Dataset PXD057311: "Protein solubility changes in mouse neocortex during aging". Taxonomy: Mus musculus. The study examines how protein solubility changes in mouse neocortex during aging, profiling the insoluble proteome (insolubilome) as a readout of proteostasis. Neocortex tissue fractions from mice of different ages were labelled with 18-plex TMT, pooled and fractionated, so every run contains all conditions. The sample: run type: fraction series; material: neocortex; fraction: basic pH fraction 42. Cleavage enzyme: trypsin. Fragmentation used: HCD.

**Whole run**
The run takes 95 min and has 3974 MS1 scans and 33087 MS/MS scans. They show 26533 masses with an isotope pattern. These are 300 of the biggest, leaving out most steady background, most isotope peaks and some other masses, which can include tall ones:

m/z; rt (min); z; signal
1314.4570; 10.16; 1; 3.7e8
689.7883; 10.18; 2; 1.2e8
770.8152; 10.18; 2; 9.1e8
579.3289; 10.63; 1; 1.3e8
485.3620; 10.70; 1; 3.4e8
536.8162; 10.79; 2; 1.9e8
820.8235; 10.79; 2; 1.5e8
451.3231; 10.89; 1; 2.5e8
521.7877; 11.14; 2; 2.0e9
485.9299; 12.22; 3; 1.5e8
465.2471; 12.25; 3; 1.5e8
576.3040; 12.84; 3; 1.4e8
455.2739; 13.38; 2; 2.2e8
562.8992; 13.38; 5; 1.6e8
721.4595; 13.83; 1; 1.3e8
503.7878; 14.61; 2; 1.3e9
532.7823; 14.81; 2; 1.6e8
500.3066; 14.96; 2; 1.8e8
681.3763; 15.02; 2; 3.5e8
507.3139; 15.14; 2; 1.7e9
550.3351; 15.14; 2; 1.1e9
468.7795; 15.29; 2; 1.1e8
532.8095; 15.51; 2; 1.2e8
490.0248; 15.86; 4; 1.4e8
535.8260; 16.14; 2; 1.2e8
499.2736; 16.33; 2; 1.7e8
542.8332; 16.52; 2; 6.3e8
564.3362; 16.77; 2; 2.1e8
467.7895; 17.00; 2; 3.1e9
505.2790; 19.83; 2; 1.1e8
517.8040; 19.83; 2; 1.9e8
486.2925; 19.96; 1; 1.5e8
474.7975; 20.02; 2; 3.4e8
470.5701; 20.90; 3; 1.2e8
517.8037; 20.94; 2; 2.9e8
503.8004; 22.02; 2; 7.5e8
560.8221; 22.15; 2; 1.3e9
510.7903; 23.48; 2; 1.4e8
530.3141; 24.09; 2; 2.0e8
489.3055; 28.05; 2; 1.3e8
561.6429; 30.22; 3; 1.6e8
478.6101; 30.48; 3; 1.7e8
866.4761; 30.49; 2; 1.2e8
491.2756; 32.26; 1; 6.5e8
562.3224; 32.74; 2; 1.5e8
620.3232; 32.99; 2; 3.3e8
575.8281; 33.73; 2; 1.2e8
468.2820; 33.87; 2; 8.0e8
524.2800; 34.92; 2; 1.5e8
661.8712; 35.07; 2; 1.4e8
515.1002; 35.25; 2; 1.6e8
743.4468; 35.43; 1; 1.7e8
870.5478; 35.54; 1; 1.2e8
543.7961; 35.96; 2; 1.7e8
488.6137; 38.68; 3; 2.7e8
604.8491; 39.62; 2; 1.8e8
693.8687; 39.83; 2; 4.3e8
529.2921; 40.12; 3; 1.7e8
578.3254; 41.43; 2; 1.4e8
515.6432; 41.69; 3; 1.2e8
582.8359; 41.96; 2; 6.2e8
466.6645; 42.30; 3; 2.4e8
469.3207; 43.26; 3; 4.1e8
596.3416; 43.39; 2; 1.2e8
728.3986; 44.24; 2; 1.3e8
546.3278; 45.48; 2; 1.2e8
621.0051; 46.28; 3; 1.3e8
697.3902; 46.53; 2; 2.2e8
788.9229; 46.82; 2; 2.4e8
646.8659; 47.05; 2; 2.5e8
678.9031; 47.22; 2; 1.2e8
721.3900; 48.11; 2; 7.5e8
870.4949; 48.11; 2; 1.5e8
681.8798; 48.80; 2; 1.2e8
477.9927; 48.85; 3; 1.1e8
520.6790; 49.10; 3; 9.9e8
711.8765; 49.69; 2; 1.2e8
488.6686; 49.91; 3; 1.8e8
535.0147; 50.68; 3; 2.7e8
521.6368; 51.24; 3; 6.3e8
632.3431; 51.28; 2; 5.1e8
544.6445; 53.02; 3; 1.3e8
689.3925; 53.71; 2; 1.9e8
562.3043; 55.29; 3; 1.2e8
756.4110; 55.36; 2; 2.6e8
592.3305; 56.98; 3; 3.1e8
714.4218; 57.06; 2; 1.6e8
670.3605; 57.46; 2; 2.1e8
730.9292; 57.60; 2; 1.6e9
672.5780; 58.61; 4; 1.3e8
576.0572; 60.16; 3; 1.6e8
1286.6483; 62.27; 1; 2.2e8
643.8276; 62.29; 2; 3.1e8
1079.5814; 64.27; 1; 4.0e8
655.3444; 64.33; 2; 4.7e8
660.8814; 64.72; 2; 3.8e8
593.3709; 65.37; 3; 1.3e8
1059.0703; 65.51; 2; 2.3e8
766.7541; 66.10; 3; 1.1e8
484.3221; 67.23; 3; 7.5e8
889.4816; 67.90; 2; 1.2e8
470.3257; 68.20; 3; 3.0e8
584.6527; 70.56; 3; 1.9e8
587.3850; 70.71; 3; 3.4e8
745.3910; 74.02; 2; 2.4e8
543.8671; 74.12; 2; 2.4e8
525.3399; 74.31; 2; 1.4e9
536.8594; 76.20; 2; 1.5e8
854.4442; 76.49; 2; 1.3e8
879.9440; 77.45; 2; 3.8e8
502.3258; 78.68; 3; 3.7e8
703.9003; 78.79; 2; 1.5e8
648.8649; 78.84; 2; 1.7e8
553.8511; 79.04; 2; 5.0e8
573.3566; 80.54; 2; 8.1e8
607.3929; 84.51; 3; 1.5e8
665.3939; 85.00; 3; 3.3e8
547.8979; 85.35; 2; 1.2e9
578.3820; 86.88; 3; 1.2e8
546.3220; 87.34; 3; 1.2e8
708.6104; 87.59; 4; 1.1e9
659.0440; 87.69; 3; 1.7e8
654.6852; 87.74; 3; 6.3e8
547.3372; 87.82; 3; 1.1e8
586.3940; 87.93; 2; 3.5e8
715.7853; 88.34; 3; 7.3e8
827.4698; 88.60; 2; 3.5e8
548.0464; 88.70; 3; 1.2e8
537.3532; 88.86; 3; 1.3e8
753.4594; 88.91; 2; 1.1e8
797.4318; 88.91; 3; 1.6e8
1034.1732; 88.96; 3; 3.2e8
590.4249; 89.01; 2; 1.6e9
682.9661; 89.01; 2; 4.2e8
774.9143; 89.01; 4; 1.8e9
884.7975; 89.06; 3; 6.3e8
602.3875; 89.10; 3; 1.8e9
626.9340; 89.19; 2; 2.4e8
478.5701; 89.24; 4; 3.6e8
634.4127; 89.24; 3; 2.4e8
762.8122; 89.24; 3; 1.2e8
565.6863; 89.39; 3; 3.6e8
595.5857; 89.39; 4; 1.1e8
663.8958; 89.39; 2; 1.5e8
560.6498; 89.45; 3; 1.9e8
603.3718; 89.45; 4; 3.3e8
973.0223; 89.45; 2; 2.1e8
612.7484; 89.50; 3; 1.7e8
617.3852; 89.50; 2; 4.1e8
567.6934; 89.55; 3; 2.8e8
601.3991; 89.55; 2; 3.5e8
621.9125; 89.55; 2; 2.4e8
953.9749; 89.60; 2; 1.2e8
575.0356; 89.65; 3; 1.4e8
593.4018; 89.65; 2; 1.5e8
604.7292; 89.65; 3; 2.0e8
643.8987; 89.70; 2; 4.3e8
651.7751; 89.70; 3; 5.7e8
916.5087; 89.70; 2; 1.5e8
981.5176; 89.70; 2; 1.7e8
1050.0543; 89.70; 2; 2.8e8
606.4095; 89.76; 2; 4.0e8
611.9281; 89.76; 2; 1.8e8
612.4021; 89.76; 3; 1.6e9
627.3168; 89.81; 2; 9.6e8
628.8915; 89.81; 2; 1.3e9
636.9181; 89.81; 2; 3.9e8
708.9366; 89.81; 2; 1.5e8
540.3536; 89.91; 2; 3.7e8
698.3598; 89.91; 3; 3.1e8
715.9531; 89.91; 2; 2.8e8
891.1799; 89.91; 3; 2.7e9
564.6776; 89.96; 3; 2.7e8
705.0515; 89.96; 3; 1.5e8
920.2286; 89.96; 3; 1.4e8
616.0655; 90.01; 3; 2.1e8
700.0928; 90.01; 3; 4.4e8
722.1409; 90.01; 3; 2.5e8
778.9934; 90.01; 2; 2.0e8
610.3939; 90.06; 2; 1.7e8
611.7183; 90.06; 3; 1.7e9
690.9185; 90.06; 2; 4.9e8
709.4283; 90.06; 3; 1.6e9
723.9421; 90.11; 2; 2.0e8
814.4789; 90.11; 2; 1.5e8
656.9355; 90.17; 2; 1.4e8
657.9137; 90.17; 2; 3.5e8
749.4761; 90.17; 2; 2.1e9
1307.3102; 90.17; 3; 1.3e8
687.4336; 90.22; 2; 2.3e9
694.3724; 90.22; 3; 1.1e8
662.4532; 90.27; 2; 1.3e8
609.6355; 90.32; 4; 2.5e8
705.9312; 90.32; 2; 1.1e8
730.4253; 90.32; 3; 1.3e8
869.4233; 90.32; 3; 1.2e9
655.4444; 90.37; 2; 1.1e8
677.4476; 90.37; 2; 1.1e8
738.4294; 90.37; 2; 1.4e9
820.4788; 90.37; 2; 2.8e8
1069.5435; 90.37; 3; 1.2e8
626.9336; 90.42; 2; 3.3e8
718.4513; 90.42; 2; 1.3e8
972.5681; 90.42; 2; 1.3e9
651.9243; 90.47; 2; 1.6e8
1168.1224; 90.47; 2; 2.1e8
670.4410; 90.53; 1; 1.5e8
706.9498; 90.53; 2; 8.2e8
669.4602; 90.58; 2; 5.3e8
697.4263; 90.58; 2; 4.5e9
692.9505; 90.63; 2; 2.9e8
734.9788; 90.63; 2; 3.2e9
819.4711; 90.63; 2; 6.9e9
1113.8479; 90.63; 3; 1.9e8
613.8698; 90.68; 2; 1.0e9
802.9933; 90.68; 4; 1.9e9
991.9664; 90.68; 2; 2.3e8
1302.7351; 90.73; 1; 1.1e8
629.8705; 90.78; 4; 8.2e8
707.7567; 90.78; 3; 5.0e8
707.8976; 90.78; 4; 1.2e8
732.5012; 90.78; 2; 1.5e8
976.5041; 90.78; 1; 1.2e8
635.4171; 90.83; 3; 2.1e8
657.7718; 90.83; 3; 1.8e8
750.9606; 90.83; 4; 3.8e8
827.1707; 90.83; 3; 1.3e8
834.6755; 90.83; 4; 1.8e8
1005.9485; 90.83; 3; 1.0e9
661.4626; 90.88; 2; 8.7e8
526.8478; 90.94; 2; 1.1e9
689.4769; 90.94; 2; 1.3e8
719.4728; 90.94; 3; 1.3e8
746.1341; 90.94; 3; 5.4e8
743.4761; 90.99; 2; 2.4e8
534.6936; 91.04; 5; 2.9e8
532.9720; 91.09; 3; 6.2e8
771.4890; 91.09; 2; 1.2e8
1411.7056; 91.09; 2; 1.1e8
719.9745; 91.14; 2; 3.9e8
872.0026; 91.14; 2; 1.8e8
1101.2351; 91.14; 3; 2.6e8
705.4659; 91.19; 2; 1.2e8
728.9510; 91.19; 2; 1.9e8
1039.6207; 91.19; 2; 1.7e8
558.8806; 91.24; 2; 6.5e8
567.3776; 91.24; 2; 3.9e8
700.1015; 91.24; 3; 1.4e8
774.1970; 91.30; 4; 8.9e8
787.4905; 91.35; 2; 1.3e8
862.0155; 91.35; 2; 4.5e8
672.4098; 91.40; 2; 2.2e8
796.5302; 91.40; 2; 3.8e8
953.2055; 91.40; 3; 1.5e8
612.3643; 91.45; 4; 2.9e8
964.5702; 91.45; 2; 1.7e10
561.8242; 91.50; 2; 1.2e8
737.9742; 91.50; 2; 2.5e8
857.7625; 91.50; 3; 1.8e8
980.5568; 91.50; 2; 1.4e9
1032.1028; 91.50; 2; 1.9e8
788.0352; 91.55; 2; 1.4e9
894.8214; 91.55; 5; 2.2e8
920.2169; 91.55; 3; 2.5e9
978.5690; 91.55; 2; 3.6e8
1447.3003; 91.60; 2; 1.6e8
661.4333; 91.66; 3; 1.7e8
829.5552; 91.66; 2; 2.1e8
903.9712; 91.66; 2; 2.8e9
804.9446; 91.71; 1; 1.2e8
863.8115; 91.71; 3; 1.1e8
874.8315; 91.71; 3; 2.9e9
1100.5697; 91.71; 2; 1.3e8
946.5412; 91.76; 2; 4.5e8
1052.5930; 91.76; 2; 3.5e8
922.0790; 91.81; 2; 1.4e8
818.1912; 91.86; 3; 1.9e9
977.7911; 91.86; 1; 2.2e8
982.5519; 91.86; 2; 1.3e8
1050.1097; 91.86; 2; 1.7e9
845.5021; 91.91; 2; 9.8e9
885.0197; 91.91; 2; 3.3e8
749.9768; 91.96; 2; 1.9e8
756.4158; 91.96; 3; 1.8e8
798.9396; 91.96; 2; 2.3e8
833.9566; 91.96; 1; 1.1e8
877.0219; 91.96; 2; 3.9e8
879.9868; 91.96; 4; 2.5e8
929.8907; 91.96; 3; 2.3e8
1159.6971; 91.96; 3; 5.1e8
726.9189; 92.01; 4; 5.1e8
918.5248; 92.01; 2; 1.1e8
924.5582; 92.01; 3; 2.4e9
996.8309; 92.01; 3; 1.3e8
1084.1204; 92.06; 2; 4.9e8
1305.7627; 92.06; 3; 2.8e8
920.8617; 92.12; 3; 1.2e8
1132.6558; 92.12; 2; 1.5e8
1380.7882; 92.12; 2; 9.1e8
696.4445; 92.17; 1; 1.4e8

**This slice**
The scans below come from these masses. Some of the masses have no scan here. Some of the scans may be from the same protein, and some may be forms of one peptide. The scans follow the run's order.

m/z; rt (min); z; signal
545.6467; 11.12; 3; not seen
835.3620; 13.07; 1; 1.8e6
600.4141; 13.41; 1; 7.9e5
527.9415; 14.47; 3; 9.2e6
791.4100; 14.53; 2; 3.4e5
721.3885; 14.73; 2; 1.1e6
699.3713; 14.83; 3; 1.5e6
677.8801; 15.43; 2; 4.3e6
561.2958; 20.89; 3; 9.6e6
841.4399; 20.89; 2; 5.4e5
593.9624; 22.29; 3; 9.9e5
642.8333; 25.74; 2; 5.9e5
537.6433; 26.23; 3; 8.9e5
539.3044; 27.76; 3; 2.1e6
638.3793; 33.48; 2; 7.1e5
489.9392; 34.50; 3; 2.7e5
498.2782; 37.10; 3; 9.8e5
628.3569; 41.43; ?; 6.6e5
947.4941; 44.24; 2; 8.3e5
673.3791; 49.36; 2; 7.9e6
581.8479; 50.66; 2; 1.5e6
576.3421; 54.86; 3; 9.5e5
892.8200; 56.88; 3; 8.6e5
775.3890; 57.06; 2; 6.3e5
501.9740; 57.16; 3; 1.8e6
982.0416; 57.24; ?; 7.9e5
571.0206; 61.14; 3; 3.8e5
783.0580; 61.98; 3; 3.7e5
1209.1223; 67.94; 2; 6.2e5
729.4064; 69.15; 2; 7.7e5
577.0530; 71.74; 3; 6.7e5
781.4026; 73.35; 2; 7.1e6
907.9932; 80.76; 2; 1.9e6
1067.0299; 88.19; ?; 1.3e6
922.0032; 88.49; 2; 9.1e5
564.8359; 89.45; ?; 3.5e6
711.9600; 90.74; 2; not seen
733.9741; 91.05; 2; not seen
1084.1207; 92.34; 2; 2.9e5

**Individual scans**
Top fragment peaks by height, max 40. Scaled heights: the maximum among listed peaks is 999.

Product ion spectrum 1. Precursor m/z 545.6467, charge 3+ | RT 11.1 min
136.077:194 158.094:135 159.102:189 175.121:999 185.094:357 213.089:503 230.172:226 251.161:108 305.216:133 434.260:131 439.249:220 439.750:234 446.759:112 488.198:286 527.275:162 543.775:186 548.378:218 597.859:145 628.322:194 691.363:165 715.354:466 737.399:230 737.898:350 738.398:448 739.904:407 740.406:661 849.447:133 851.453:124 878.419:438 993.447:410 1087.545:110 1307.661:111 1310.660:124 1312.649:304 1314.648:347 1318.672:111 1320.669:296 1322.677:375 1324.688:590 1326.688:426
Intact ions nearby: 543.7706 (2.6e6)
Assigned peaks: y1-NH3 158.09; y1 175.12; whole tag 305.22; b1 434.26; b5++ 597.86; b3 691.36
Top candidate: (tmtpro)-EQEAK(tmtpro)HER 90%
From: Actin-binding protein WASF1 (Wasf1, Q8R5H6)

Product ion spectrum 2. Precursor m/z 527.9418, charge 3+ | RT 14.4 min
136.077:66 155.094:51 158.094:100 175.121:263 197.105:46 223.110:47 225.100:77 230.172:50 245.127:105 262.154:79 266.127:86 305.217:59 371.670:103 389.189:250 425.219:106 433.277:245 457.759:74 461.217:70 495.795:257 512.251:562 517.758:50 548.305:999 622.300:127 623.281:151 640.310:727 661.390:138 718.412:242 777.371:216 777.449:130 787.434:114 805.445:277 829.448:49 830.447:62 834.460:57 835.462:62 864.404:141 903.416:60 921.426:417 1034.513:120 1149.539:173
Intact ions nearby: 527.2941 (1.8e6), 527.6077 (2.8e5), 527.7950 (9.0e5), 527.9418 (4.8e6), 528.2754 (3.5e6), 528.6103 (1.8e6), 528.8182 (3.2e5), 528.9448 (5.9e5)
Assigned peaks: Y immonium 136.08; y1-NH3 158.09; y1 175.12; int. SH-CO 197.11; int. SH 225.10; y2-NH3 245.13; y2 262.15; int. HQ 266.13; whole tag 305.22; y6++ 389.19; y3 425.22; b1 433.28; y8++ 461.22; y4 512.25; y9++ 517.76; b2 548.31; y5-H2O 622.30; y5-NH3 623.28; y5 640.31; b3 661.39; b4 718.41; y6 777.37; a5 777.45; b5-H2O 787.43; b5 805.45; y7 864.40; y8-H2O 903.42; y8 921.43; y9 1034.51; y10 1149.54
Top candidate: (tmtpro)-QDIGSHQSYSR 99%
From: Hematopoietic progenitor cell antigen CD34 (Cd34, Q64314)

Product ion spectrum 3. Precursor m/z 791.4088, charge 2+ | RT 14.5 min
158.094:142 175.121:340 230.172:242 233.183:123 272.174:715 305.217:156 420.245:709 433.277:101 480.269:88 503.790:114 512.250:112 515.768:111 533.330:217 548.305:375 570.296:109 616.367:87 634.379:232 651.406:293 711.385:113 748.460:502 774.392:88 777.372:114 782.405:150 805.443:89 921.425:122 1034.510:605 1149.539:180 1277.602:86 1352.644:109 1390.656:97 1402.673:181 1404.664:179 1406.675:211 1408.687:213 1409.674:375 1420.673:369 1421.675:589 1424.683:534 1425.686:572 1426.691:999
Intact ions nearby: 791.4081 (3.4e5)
Same neutral mass as scan 2, at another charge and at about the same time. Shared peaks include that scan's b2, b5, y1, y4, y6, y8, y9 and y10.
Assigned peaks: y1-NH3 158.09; y1 175.12; whole tag 305.22; b1 433.28; y4 512.25; b2 548.31; b8-H2O++ 570.30; y6 777.37; p-H2O++ 782.41; b5 805.44; y8 921.43; y9 1034.51; y10 1149.54; b10-NH3 1390.66
Top candidate: (tmtpro)-QDIGSHQSYSR 99%
From: Hematopoietic progenitor cell antigen CD34 (Cd34, Q64314)

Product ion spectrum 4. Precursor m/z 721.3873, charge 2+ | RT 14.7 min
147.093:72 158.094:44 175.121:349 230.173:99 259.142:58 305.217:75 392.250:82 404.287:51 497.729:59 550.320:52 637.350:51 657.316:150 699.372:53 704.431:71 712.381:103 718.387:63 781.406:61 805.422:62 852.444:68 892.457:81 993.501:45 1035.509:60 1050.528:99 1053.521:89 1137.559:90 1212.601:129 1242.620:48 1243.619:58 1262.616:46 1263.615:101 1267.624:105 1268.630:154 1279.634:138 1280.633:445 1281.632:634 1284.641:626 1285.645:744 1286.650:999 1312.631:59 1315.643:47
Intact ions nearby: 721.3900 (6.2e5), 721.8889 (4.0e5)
Assigned peaks: y1-NH3 158.09; y1 175.12; y2-NH3 259.14; whole tag 305.22; b1 392.25; b3 550.32; b4 637.35; p-H2O++ 712.38; y8 718.39; b6 781.41; y9 805.42; b7 852.44; y10 892.46; y11 993.50; b10-H2O 1035.51; y12 1050.53; b10 1053.52
Top candidate: (tmtpro)-SGTSSGAGGSITR 99%
From: Nuclear receptor corepressor 2 (Ncor2, Q9WU42)

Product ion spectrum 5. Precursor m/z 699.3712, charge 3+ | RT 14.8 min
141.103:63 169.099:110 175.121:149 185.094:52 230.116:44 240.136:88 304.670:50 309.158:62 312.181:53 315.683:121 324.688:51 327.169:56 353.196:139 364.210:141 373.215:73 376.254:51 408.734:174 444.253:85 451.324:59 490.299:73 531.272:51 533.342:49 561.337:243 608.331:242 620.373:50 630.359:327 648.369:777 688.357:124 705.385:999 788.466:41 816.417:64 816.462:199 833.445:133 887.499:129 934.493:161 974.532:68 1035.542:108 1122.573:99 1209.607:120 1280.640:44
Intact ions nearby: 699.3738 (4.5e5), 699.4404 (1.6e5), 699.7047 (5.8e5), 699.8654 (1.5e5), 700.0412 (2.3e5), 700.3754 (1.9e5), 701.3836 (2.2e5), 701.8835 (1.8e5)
Assigned peaks: int. PA-CO 141.10; int. PA 169.10; y1 175.12; int. SP 185.09; int. TQ 230.12; int. PAA 240.14; y5++ 304.67; int. TQP-H2O 309.16; y2 312.18; int. TQP 327.17; y6++ 353.20; b1 376.25; b3 490.30; int. PPAQH 531.27; a4 533.34; b4 561.34; y5 608.33; a5 620.37; b5-H2O 630.36; b5 648.37; y6-NH3 688.36; y6 705.39; a7 788.47; y7-NH3 816.42; b7 816.46; y7 833.45; b8 887.50; y8 934.49; b9 974.53; y9 1035.54; y10 1122.57; y11 1209.61; y12 1280.64
Top candidate: (tmtpro)-AGGASPAASSTTQPPAQHR 99%
From: Interferon regulatory factor 2-binding protein 1 (Irf2bp1, Q8R3Y8)

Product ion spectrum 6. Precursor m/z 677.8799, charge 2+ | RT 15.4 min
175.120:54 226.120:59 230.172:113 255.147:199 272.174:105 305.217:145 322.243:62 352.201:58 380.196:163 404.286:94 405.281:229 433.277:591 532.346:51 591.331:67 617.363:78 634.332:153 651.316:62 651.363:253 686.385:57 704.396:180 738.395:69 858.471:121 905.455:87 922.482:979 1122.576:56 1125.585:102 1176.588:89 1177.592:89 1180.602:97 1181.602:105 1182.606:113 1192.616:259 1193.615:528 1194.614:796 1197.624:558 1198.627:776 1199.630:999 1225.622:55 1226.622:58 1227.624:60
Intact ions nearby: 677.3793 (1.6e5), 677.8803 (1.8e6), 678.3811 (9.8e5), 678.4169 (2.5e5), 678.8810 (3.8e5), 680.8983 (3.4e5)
Assigned peaks: y1 175.12; y2-NH3 255.15; y2 272.17; whole tag 305.22; int. PGPQ 380.20; a1 405.28; b1 433.28; b3 617.36; y6-NH3 634.33; y6 651.36; b4-H2O 686.39; b4 704.40; y7 738.40; b6 858.47; y9-NH3 905.46; y9 922.48
Top candidate: (tmtpro)-QPSSPGPQPR 99%
From: Alpha-1-syntrophin (Snta1, Q61234)

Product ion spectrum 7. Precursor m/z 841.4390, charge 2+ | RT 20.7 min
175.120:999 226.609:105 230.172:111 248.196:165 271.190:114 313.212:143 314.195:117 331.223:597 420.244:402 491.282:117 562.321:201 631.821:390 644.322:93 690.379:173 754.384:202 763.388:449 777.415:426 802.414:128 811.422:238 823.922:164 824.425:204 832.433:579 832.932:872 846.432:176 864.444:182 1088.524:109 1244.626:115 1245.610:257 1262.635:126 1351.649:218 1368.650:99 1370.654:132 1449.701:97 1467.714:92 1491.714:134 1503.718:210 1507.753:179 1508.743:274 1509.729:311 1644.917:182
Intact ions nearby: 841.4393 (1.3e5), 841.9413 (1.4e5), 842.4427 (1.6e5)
Assigned peaks: y1 175.12; y2-H2O 313.21; y2-NH3 314.20; y2 331.22; b1 420.24; b2 491.28; b3 562.32; y12++ 631.82; int. PAFGDR 644.32; b4 690.38; b12++ 754.38; b5 777.42; p-H2O++ 832.43; p-NH3++ 832.93; b6-H2O 846.43; b6 864.44; y12-H2O 1244.63; y12-NH3 1245.61; y12 1262.64; b11 1351.65; b12 1507.75
Top candidate: (tmtpro)-DAAQSSPAFGDRR 99%
From: Delta-aminolevulinic acid dehydratase (Alad, P10518)

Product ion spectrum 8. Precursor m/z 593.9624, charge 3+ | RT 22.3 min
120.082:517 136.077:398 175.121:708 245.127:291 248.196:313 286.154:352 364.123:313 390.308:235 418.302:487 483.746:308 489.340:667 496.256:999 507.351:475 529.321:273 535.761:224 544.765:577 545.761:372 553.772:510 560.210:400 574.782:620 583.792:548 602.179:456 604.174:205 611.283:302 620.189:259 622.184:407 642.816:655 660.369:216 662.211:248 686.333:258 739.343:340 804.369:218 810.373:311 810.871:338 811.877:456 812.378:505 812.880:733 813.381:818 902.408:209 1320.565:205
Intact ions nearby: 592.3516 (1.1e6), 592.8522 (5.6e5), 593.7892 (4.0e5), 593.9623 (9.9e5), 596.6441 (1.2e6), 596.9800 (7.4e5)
Assigned peaks: F immonium 120.08; Y immonium 136.08; y1 175.12; y2-NH3 245.13; y4 496.26; y5 611.28; b8++ 642.82; b3-NH3 660.37; b9++ 686.33; y6 739.34; y7 902.41
Top candidate: (tmtpro)-RSENSYQDSFSR 99%
From: Histone-lysine N-methyltransferase SETD1A (Setd1a, E9PYH6)

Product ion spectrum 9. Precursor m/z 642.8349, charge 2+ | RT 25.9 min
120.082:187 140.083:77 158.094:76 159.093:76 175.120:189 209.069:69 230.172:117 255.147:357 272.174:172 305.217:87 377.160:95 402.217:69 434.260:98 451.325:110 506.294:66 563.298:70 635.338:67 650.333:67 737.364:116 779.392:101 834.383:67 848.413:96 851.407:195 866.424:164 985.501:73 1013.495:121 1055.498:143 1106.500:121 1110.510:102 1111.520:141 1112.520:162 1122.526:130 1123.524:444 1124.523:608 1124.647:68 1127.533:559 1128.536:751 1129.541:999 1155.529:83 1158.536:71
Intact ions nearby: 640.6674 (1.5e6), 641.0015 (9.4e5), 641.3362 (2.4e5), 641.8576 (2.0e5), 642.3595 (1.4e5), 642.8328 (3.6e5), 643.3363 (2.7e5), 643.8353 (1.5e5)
Assigned peaks: F immonium 120.08; y1-NH3 158.09; y1 175.12; y2-NH3 255.15; y2 272.17; whole tag 305.22; y3-NH3 402.22; b1 434.26; y5 563.30; b3 635.34; y6 650.33; y7 737.36; b5 779.39; y8-NH3 834.38; b6-H2O 848.41; y8 851.41; b6 866.42; a7 985.50; b7 1013.50
Top candidate: (tmtpro)-ENSSGSFPR 99%
From: RAB11-binding protein RELCH (Relch, Q148V7)

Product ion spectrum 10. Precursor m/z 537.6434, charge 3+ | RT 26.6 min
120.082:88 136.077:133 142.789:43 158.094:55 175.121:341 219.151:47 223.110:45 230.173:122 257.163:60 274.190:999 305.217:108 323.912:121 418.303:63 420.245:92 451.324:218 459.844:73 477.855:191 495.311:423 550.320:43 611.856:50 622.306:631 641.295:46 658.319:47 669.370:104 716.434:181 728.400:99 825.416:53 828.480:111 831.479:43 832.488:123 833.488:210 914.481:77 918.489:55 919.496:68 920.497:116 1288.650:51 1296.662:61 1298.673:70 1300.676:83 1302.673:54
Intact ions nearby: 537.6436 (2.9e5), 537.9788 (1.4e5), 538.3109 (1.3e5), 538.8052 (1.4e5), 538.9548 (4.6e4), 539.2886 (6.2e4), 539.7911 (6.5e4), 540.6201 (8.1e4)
Assigned peaks: y1-NH3 158.09; y1 175.12; y2-NH3 257.16; y2 274.19; whole tag 305.22; b1 420.25; y6++ 495.31; b6++ 611.86; b3 622.31; b7++ 669.37; int. DPAK(tmtpro) 716.43
Top candidate: (tmtpro)-DSDPAK(tmtpro)DVR 99%
From: tRNA (guanine(37)-N(1))-methyltransferase (Trmt5, Q9D0C4)

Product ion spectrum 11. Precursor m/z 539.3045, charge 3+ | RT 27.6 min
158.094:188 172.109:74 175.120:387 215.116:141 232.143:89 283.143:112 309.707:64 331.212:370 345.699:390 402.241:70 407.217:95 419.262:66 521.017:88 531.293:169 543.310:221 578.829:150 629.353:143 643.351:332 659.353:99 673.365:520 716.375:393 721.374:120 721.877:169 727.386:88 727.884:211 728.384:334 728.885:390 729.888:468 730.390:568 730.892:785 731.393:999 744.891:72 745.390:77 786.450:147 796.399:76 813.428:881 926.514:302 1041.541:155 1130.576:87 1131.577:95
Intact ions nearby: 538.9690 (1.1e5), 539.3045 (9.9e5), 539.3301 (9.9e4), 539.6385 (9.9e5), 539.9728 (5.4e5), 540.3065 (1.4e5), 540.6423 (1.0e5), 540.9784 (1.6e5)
Assigned peaks: y1-NH3 158.09; y1 175.12; y2-NH3 215.12; y2 232.14; int. PGQ 283.14; y3 331.21; b3++ 345.70; b4++ 402.24; y8++ 407.22; b1 419.26; y5 531.29; b7++ 543.31; b8++ 578.83; b9++ 643.35; y6 659.35; b3-NH3 673.37; y7 716.38; b4-NH3 786.45; y8-NH3 796.40; y8 813.43; y9 926.51; y10 1041.54
Top candidate: (tmtpro)-NRDLPGQAEVGR 99%
From: 182 kDa tankyrase-1-binding protein (Tnks1bp1, P58871)

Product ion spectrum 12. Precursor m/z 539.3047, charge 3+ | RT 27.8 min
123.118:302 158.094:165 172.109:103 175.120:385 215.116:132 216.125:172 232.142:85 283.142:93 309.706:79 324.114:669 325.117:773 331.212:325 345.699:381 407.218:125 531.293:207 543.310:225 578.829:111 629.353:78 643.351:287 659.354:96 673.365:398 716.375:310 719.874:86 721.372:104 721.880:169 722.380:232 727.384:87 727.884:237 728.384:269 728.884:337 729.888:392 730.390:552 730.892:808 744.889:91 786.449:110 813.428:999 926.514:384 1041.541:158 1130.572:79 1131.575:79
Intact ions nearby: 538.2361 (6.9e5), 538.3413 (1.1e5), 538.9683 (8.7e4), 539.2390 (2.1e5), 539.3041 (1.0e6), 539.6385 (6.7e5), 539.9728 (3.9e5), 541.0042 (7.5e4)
Same precursor as scan 11 and at about the same time. Recurring here: that scan's y3, y5, y6, y7, y8, y8++, y9 and y10.
Assigned peaks: y1-NH3 158.09; y1 175.12; y2-NH3 215.12; y2 232.14; int. PGQ 283.14; y3 331.21; b3++ 345.70; y8++ 407.22; y5 531.29; b7++ 543.31; b8++ 578.83; b9++ 643.35; y6 659.35; b3-NH3 673.37; y7 716.38; b4-NH3 786.45; y8 813.43; y9 926.51; y10 1041.54
Top candidate: (tmtpro)-NRDLPGQAEVGR 99%
From: 182 kDa tankyrase-1-binding protein (Tnks1bp1, P58871)

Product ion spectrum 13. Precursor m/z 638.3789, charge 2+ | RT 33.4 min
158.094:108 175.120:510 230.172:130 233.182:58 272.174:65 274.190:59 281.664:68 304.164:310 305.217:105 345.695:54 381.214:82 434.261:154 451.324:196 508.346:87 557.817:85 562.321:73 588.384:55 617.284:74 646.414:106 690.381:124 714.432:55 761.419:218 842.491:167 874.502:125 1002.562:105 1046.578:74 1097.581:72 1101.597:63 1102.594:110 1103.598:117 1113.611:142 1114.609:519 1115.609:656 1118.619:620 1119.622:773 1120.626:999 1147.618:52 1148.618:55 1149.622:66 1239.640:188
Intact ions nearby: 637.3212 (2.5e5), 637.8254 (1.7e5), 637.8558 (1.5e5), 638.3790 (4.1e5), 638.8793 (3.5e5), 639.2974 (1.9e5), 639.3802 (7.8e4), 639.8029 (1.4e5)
Assigned peaks: y1-NH3 158.09; y1 175.12; y2 274.19; whole tag 305.22; b1 434.26; b2 562.32; b3 690.38; y6 714.43; b4 761.42; y7 842.49; b5 874.50; b6 1002.56
Top candidate: (tmtpro)-EQQALQVR 99%
From: N-lysine methyltransferase SETD6 (Setd6, Q9CWY3)

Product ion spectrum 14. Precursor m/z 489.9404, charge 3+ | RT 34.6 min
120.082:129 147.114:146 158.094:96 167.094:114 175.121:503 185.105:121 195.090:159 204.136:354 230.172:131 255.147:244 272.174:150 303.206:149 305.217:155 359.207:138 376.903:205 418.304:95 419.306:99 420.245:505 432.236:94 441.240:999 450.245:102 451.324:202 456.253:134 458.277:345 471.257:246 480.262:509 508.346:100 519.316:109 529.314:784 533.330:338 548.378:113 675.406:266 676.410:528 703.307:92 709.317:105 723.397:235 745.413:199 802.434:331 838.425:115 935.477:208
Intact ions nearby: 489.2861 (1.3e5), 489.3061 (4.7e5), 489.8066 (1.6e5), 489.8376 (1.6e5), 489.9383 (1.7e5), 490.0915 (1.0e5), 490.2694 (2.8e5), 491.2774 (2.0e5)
Assigned peaks: y1-NH3 158.09; int. GH-CO 167.09; y1 175.12; int. GH 195.09; y2-NH3 255.15; y2 272.17; whole tag 305.22; y3 359.21; b1 420.25; y4 458.28; y5 529.31; b2 533.33; y7 723.40; b4 745.41; b5 802.43; y8 838.43; y9 935.48
Top candidate: (tmtpro)-DLPDGHAVSPR 99%
From: Calmodulin-regulated spectrin-associated protein 3 (Camsap3, Q80VC9)

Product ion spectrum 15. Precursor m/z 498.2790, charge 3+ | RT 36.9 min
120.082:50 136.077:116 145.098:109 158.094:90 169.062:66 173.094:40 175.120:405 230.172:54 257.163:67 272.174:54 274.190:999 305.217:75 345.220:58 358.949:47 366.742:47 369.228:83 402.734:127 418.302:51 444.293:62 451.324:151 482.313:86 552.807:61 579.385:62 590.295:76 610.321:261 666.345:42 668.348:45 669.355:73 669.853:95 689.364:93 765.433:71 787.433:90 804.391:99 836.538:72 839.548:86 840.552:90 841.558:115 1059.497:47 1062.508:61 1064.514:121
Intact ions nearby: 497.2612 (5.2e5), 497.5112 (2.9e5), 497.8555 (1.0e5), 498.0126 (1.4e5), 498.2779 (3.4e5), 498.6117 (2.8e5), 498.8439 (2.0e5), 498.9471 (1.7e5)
Assigned peaks: y1-NH3 158.09; y1 175.12; y2-NH3 257.16; y2 274.19; whole tag 305.22; b3++ 345.22; b4++ 402.73; b7++ 552.81; y5 590.30; b8++ 610.32; y6 689.36; b4-NH3 787.43; y7 804.39
Top candidate: (tmtpro)-RLDDVSNDVR 99%
From: Dynein axonemal assembly factor 5 (Dnaaf5, B9EJR8)

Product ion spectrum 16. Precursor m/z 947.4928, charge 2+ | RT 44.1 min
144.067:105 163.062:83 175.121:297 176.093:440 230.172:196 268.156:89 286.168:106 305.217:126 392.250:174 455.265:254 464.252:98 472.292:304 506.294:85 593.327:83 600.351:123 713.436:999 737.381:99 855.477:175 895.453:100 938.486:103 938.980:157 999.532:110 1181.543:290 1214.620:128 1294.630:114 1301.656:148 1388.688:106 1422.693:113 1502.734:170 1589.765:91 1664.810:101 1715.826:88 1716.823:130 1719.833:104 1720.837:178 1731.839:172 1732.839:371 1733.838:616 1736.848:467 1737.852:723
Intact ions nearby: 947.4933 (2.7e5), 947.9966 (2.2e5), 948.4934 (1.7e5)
Assigned peaks: y1 175.12; whole tag 305.22; b1 392.25; y4-NH3 455.27; y4 472.29; b2 506.29; b3 593.33; y5 600.35; y6 713.44; b5 737.38; b7 895.45; p-H2O++ 938.49; p-NH3++ 938.98; y10 999.53; b11 1181.54; y13 1214.62; b12 1294.63; y14 1301.66; y15 1388.69; b13 1422.69; y16 1502.73
Top candidate: (tmtpro)-SNSSGGTGGGDLQPSLR 99%
From: Ankyrin repeat domain 50 (Ankrd50, F7BE84)

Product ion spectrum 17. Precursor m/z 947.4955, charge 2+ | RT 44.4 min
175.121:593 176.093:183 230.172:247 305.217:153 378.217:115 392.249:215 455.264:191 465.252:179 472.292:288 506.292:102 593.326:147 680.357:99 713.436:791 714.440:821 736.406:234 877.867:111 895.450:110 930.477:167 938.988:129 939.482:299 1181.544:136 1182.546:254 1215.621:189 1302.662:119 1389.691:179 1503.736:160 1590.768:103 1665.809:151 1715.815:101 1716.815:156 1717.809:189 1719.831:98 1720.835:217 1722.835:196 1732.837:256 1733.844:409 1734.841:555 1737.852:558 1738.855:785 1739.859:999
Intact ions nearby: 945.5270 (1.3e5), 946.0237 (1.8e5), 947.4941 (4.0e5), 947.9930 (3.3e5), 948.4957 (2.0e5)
Same precursor as scan 16 and at about the same time. Recurring here: scan 16's b1, b2, b3, b7, b11, y1, y4 and y6.
Assigned peaks: y1 175.12; whole tag 305.22; b1 392.25; y4-NH3 455.26; y4 472.29; b2 506.29; b3 593.33; b4 680.36; y6 713.44; b7 895.45; b11 1181.54
Top candidate: (tmtpro)-SNSSGGTGGGDLQPSLR 99%
From: Ankyrin repeat domain 50 (Ankrd50, F7BE84)

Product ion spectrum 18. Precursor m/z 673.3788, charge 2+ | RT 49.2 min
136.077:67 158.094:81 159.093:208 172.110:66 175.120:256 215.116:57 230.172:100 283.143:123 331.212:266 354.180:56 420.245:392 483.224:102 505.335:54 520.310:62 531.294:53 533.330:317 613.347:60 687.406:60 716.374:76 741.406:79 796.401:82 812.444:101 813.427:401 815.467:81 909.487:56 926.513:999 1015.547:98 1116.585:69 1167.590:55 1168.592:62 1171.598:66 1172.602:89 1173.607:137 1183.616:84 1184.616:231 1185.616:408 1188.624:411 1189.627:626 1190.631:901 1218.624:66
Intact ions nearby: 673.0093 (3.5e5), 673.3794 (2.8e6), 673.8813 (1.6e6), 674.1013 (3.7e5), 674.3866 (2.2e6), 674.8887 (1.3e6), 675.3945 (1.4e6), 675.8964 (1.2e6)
Against scan 11, this peptide measures about 270.15 Da lighter. Shared peaks include scan 11's y1, y3, y5, y7, y8 and y9.
Assigned peaks: y1-NH3 158.09; y1 175.12; y2-NH3 215.12; int. PGQ 283.14; y3 331.21; int. PGQA 354.18; b1 420.25; int. PGQAE 483.22; a2 505.34; y5 531.29; b2 533.33; b4 687.41; y7 716.37; y8-NH3 796.40; y8 813.43; b5 815.47; y9-NH3 909.49; y9 926.51; b7 1015.55
Top candidate: (tmtpro)-DLPGQAEVGR 99%
From: 182 kDa tankyrase-1-binding protein (Tnks1bp1, P58871)

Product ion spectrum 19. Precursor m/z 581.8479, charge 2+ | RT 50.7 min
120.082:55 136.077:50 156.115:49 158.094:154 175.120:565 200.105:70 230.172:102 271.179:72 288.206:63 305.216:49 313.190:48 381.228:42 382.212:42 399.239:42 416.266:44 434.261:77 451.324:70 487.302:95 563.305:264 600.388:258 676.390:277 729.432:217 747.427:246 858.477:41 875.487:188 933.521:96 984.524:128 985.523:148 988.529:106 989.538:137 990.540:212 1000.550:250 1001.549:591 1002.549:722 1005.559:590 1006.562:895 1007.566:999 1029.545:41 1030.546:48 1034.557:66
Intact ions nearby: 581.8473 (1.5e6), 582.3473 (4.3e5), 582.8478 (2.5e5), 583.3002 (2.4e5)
Assigned peaks: y1-NH3 158.09; y1 175.12; y2-NH3 271.18; y2 288.21; whole tag 305.22; int. LAQ 313.19; y3-NH3 399.24; y3 416.27; b1 434.26; y4 487.30; b2 563.31; y5 600.39; b3 676.39; y6 729.43; b4 747.43; b5 875.49
Top candidate: (tmtpro)-EELAQIR 75%; else (tmtpro)-EELAQLR 20%
These differ only by I and L, which have the same mass.
From: NEDD8 ultimate buster 1 (Nub1, P54729)

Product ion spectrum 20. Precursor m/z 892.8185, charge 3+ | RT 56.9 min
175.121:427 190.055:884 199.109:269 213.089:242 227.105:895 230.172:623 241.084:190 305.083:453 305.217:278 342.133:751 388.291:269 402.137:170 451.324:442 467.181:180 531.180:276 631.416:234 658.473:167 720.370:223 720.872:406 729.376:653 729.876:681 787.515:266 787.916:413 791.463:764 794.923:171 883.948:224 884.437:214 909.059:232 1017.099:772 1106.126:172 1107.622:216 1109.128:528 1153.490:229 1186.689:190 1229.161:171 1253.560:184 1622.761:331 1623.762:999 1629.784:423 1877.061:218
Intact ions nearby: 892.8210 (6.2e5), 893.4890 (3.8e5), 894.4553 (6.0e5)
Assigned peaks: b1 190.06; b2-CH4SO 241.08; b2 305.08; whole tag 305.22; int. DPE 342.13; b3 402.14; y1 451.32; b4-CH4SO 467.18; b4 531.18; y3++ 658.47; y5++ 787.52; y12+++ 791.46; y7++ 909.06; y9++ 1017.10; y12++ 1186.69
Top candidate: (ac)-M(ox)DPEISEQDEEK(tmtpro)K(tmtpro)K(tmtpro) 99%
From: Rieske domain-containing protein (Rfesd, Q8K2P6)

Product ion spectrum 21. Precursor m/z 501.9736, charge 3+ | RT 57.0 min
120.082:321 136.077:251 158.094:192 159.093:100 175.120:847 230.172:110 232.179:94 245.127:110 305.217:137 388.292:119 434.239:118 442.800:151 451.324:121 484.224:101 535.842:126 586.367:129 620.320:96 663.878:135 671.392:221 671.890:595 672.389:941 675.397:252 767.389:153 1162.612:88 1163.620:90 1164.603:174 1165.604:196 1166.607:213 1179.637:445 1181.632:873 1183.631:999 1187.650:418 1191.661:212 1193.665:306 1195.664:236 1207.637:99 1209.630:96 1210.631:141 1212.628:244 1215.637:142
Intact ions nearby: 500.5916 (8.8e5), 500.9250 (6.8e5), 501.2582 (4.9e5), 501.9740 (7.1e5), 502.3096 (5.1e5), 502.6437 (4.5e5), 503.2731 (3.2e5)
Assigned peaks: F immonium 120.08; y1-NH3 158.09; W immonium 159.09; y1 175.12; y2-NH3 245.13; whole tag 305.22; y4 434.24; b2++ 442.80; b3++ 535.84; b4++ 586.37; y5 620.32; y6 767.39
Top candidate: (tmtpro)-K(tmtpro)FWTASR 99%
From: Voltage-dependent calcium channel subunit alpha-2/delta-3 (Cacna2d3, Q9Z1L5)

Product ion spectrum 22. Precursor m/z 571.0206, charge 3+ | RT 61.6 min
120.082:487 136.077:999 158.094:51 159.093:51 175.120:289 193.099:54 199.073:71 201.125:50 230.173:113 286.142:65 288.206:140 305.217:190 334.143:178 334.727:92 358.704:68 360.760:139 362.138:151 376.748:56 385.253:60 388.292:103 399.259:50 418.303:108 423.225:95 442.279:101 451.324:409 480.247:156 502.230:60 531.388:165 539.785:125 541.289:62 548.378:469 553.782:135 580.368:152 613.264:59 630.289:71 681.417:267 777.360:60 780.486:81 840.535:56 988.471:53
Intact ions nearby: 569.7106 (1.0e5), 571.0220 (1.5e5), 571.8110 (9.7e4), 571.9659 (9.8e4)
Assigned peaks: W immonium 159.09; whole tag 305.22; b3++ 334.73; b4++ 385.25; b1 418.30; y1 451.32; b2 531.39; y2 548.38; b5 840.54
Top candidate: (tmtpro)-ILHTAWHPK(tmtpro) 99%
From: Serine/threonine-protein phosphatase 2A 55 kDa regulatory subunit B alpha isoform (Ppp2r2a, Q6P1F6)

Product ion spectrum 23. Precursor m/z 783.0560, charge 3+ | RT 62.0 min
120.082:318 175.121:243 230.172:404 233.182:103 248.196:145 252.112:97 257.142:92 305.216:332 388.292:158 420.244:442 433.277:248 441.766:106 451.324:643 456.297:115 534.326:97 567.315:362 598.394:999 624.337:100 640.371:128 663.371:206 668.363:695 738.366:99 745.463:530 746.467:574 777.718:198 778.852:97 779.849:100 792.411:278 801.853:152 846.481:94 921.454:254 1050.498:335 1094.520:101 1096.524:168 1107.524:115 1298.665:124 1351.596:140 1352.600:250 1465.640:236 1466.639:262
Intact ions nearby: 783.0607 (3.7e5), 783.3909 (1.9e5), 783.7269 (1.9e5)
Assigned peaks: F immonium 120.08; int. NH 252.11; whole tag 305.22; b1 433.28; y4++ 441.77; y1 451.32; b2 534.33; y2 598.39; b3 663.37; y3 745.46; b4 792.41; b11++ 801.85; b5 921.45; b6 1050.50; b7 1107.52; b9 1351.60; b10 1465.64; b10 iso1 1466.64
Top candidate: (tmtpro)-QTEEEEGEDNHFFK(tmtpro) 99%
From: Histone acetyltransferase KAT6B (Kat6b, Q8BRB7)

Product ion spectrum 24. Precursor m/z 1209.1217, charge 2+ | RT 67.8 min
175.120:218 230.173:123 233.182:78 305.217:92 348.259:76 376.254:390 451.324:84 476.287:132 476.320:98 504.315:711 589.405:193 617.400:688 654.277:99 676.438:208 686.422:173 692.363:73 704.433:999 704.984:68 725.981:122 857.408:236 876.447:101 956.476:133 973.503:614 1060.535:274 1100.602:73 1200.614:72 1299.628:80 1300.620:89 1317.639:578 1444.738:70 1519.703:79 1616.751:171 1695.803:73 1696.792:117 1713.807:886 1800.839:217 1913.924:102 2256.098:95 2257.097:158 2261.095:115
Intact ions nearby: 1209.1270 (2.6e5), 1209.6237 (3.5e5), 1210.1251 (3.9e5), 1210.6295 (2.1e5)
Assigned peaks: y1 175.12; whole tag 305.22; a1 348.26; b1 376.25; y4 476.29; a2 476.32; b2 504.32; a3 589.41; b3 617.40; int. PPSDQE 654.28; a4 676.44; b4-H2O 686.42; y6 692.36; b4 704.43; y16++ 857.41; y8 876.45; y9-NH3 956.48; y9 973.50; y10 1060.54; b8 1100.60; p-NH3++ 1200.61; y12-H2O 1299.63; y12-NH3 1300.62; y12 1317.64; b11 1444.74; y14 1519.70; y15 1616.75; y16-H2O 1695.80; y16-NH3 1696.79; y16 1713.81; y17 1800.84; y18 1913.92
Top candidate: (tmtpro)-AQLSPPSDQESPPSSETSIR 99%
From: Chloride channel protein 2 (Clcn2, Q9R0A1)

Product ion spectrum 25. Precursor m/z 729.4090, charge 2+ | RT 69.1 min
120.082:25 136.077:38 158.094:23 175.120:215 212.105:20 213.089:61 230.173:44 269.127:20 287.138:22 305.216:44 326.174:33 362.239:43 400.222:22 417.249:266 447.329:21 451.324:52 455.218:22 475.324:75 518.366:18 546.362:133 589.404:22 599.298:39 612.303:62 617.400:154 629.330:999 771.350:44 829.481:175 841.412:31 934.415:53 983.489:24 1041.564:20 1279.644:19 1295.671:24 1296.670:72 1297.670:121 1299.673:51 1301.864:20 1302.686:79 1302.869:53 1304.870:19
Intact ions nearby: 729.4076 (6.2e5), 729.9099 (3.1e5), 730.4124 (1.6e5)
Assigned peaks: y1-NH3 158.09; y1 175.12; int. PD 213.09; y2-NH3 287.14; whole tag 305.22; int. PDL 326.17; b1 362.24; y3-NH3 400.22; y3 417.25; a2 447.33; int. PDLE 455.22; b2 475.32; a3 518.37; b3 546.36; a4 589.40; y5-NH3 612.30; b4 617.40; y5 629.33; b6 829.48; y7 841.41; y9 983.49; b8 1041.56
Top candidate: (tmtpro)-GLAAPDPDLER 99%
From: Testis-specific Y-encoded-like protein 5 (Tspyl5, Q69ZB3)

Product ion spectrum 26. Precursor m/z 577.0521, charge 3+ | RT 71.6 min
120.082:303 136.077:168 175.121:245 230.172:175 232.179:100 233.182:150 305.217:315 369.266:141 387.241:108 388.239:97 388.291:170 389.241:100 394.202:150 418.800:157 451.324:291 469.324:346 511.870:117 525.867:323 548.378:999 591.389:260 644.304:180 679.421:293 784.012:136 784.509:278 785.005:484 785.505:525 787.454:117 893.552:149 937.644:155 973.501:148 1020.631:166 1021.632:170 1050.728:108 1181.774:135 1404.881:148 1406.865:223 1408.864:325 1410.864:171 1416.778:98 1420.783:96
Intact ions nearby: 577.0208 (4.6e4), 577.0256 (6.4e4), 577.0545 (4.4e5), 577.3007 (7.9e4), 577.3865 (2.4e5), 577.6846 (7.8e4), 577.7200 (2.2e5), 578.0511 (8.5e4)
Assigned peaks: whole tag 305.22; b1++ 369.27; y4-NH3++ 388.24; y1 451.32; b3++ 469.32; b4++ 525.87; y2 548.38; b5++ 591.39; y3 679.42; b3 937.64; b4 1050.73; b5 1181.77
Top candidate: (tmtpro)-K(tmtpro)SILMPK(tmtpro) 60%; else (tmtpro)-K(tmtpro)SIMLPK(tmtpro) 15%
The peaks leave doubt about the order of one residue pair.

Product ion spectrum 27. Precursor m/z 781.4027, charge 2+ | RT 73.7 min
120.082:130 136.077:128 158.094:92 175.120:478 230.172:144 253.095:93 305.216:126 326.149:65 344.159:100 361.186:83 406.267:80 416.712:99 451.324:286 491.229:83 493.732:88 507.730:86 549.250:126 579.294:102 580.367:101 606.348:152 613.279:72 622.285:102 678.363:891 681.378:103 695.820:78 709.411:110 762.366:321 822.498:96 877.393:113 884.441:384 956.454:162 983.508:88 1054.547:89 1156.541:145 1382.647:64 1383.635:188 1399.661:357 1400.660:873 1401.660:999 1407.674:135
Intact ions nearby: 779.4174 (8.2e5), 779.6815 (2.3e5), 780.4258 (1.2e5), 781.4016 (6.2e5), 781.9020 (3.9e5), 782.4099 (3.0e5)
Assigned peaks: F immonium 120.08; Y immonium 136.08; y1-NH3 158.09; y1 175.12; whole tag 305.22; y3-NH3 344.16; y3 361.19; b1 406.27; y4-NH3 491.23; y5 579.29; b3 606.35; y6 678.36; b5 884.44; y8 956.45; b6 983.51; b7 1054.55; y10 1156.54
Top candidate: (tmtpro)-TAEYDVAFGER 99%
From: Collagen alpha-1(VI) chain (Col6a1, Q04857)

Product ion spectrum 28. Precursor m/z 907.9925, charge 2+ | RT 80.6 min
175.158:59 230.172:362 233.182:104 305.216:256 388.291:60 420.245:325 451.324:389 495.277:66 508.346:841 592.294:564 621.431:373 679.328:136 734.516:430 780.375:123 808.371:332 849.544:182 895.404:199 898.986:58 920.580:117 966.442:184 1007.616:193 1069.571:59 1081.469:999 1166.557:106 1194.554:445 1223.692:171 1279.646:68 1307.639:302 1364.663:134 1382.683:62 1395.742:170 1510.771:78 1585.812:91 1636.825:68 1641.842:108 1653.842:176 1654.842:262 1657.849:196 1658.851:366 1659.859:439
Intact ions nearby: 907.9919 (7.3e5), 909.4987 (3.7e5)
Assigned peaks: whole tag 305.22; b1 420.25; y1 451.32; y2 508.35; b3 592.29; y3 621.43; b4 679.33; y4 734.52; a5 780.38; b5 808.37; y5 849.54; b6 895.40; p-H2O++ 898.99; y6 920.58; b7 966.44; y7 1007.62; b8 1081.47; a9 1166.56; b9 1194.55; y9 1223.69; a10 1279.65; b10 1307.64; b11 1364.66; y11 1395.74
Top candidate: (tmtpro)-DGDSESADLLGK(tmtpro) 99%
From: Neuropilin-2 (Nrp2, O35375)

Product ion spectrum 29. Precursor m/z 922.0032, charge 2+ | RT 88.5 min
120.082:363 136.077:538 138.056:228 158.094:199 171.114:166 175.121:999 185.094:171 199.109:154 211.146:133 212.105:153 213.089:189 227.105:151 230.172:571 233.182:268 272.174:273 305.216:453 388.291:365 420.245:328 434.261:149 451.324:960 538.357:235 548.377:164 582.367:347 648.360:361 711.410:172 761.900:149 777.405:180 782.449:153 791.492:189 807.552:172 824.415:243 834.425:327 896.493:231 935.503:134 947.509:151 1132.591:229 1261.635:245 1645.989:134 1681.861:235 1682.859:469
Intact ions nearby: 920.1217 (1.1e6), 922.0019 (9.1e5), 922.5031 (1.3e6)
Assigned peaks: whole tag 305.22; b1 420.25; y1 451.32; y2 582.37; b3 648.36; y3 711.41; b4 777.41; y4 782.45; b5 834.43; y5 896.49; b6 947.51; b8 1132.59; b9 1261.64
Top candidate: (tmtpro)-DLDEGINAEMK(tmtpro) 99%
From: Cadherin-20 (Cdh20, Q9Z0M3)

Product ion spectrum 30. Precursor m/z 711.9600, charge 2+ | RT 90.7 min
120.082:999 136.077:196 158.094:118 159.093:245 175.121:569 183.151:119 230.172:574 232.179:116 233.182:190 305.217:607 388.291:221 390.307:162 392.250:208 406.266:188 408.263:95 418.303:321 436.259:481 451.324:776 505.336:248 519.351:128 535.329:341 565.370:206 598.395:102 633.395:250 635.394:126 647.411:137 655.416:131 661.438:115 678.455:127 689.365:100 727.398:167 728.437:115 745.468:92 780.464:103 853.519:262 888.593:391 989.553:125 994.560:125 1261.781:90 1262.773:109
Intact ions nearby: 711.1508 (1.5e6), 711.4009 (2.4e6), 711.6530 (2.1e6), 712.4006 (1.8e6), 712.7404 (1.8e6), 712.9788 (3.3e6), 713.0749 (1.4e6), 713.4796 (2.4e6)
Assigned peaks: whole tag 305.22; a1 408.26; b1 436.26; y1 451.32; b2 535.33; y2 565.37; y3 678.46; b4 745.47; y5 888.59
Top candidate: (tmtpro)-MVPLLNK(tmtpro) 99%
From: Junction plakoglobin (Jup, Q02257)

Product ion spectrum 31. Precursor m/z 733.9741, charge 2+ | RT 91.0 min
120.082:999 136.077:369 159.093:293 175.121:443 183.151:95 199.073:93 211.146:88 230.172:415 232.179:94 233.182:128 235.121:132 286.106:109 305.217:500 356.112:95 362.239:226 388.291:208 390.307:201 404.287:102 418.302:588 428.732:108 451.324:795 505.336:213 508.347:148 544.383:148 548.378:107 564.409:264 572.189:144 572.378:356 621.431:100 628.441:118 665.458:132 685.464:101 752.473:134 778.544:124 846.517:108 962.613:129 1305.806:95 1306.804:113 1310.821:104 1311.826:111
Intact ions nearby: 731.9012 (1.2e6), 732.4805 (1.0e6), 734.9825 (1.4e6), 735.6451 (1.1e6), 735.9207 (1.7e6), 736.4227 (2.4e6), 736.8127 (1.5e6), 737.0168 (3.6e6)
Assigned peaks: whole tag 305.22; a1 390.31; b1 418.30; y1 451.32; b2 505.34; y2 508.35; y3 621.43; y4 752.47; b5 846.52; y6 962.61
Top candidate: (tmtpro)-LSPIMLGK(tmtpro) 99%
From: Desumoylating isopeptidase 1 (Desi1, Q9CQT7)

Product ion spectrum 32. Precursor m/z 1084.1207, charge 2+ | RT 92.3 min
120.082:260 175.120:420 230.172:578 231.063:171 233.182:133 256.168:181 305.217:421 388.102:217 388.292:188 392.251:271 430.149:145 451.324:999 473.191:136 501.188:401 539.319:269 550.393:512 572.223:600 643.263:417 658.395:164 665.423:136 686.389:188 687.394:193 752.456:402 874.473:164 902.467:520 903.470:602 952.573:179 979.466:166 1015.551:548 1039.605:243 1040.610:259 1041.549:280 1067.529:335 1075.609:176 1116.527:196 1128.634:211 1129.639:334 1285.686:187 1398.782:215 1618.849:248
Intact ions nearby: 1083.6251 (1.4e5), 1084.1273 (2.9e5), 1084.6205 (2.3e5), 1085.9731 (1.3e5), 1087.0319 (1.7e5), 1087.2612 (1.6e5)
Assigned peaks: F immonium 120.08; whole tag 305.22; b1 392.25; y1 451.32; b2 539.32; y2 550.39; a3 658.40; y3 665.42; b3 686.39; y4 752.46; a5 874.47; b5 902.47; y6 952.57; b6 1015.55; y7 1039.61; y7 iso1 1040.61; p-NH3++ 1075.61; b7 1128.63
Top candidate: (tmtpro)-SFFSEIISSISDVK(tmtpro) 99%
From: Serine/threonine-protein phosphatase 2A 55 kDa regulatory subunit B alpha isoform (Ppp2r2a, Q6P1F6) (or a close relative)

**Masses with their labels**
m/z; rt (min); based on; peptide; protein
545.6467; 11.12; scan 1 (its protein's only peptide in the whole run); (tmtpro)-EQEAK(tmtpro)HER; Wasf1 (rests on one peptide)
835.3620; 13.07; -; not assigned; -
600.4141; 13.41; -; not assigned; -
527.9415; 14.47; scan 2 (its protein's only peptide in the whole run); (tmtpro)-QDIGSHQSYSR; Cd34 (rests on one peptide)
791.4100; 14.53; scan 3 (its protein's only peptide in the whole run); (tmtpro)-QDIGSHQSYSR; Cd34 (rests on one peptide)
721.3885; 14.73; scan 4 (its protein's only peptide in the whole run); (tmtpro)-SGTSSGAGGSITR; Ncor2 (rests on one peptide)
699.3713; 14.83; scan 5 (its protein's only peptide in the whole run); (tmtpro)-AGGASPAASSTTQPPAQHR; Irf2bp1 (rests on one peptide)
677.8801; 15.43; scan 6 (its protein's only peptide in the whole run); (tmtpro)-QPSSPGPQPR; Snta1 (rests on one peptide)
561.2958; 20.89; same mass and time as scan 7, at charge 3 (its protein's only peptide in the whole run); (tmtpro)-DAAQSSPAFGDRR; Alad (rests on one peptide)
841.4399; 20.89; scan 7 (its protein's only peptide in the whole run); (tmtpro)-DAAQSSPAFGDRR; Alad (rests on one peptide)
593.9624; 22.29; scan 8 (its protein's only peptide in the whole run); (tmtpro)-RSENSYQDSFSR; Setd1a (rests on one peptide)
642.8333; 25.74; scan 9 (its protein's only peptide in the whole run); (tmtpro)-ENSSGSFPR; Relch (rests on one peptide)
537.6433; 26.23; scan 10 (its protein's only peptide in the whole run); (tmtpro)-DSDPAK(tmtpro)DVR; Trmt5 (rests on one peptide)
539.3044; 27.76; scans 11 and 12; (tmtpro)-NRDLPGQAEVGR; Tnks1bp1
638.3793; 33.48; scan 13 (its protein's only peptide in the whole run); (tmtpro)-EQQALQVR; Setd6 (rests on one peptide)
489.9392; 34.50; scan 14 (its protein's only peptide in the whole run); (tmtpro)-DLPDGHAVSPR; Camsap3 (rests on one peptide)
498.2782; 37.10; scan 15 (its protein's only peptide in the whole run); (tmtpro)-RLDDVSNDVR; Dnaaf5 (rests on one peptide)
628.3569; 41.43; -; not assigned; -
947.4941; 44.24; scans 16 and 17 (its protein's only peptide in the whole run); (tmtpro)-SNSSGGTGGGDLQPSLR; Ankrd50 (rests on one peptide)
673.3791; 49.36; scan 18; (tmtpro)-DLPGQAEVGR; Tnks1bp1
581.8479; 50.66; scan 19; (tmtpro)-EELAQIR (I or L uncertain); Nub1
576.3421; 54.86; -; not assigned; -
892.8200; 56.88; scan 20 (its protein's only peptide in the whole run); (ac)-M(ox)DPEISEQDEEK(tmtpro)K(tmtpro)K(tmtpro); Rfesd (rests on one peptide)
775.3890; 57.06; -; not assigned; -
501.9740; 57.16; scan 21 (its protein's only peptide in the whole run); (tmtpro)-K(tmtpro)FWTASR; Cacna2d3 (rests on one peptide)
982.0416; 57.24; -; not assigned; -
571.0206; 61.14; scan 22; (tmtpro)-ILHTAWHPK(tmtpro); Ppp2r2a
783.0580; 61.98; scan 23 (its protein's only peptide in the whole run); (tmtpro)-QTEEEEGEDNHFFK(tmtpro); Kat6b (rests on one peptide)
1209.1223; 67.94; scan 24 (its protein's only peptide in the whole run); (tmtpro)-AQLSPPSDQESPPSSETSIR; Clcn2 (rests on one peptide)
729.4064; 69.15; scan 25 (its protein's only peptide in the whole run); (tmtpro)-GLAAPDPDLER; Tspyl5 (rests on one peptide)
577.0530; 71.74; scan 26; (tmtpro)-K(tmtpro)SILMPK(tmtpro) (uncertain); -
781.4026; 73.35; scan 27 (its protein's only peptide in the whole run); (tmtpro)-TAEYDVAFGER; Col6a1 (rests on one peptide)
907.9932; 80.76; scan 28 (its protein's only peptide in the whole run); (tmtpro)-DGDSESADLLGK(tmtpro); Nrp2 (rests on one peptide)
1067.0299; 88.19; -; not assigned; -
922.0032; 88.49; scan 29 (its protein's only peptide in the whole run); (tmtpro)-DLDEGINAEMK(tmtpro); Cdh20 (rests on one peptide)
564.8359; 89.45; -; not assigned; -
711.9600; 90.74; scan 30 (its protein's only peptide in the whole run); (tmtpro)-MVPLLNK(tmtpro); Jup (rests on one peptide)
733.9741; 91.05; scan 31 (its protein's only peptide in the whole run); (tmtpro)-LSPIMLGK(tmtpro); Desi1 (rests on one peptide)
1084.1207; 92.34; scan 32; (tmtpro)-SFFSEIISSISDVK(tmtpro); Ppp2r2a (or a close relative)

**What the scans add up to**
- Scans 11, 12 and 18: 2 peptides of 182 kDa tankyrase-1-binding protein (Tnks1bp1, P58871). These scans cover residues 1228-1239 of its 1720 residues.
- Scans 22 and 32: 2 peptides of Serine/threonine-protein phosphatase 2A 55 kDa regulatory subunit B alpha isoform (Ppp2r2a, Q6P1F6). These scans cover residues 279-292 and 419-427 of its 447 residues. 1 of the peptides could also come from a close relative.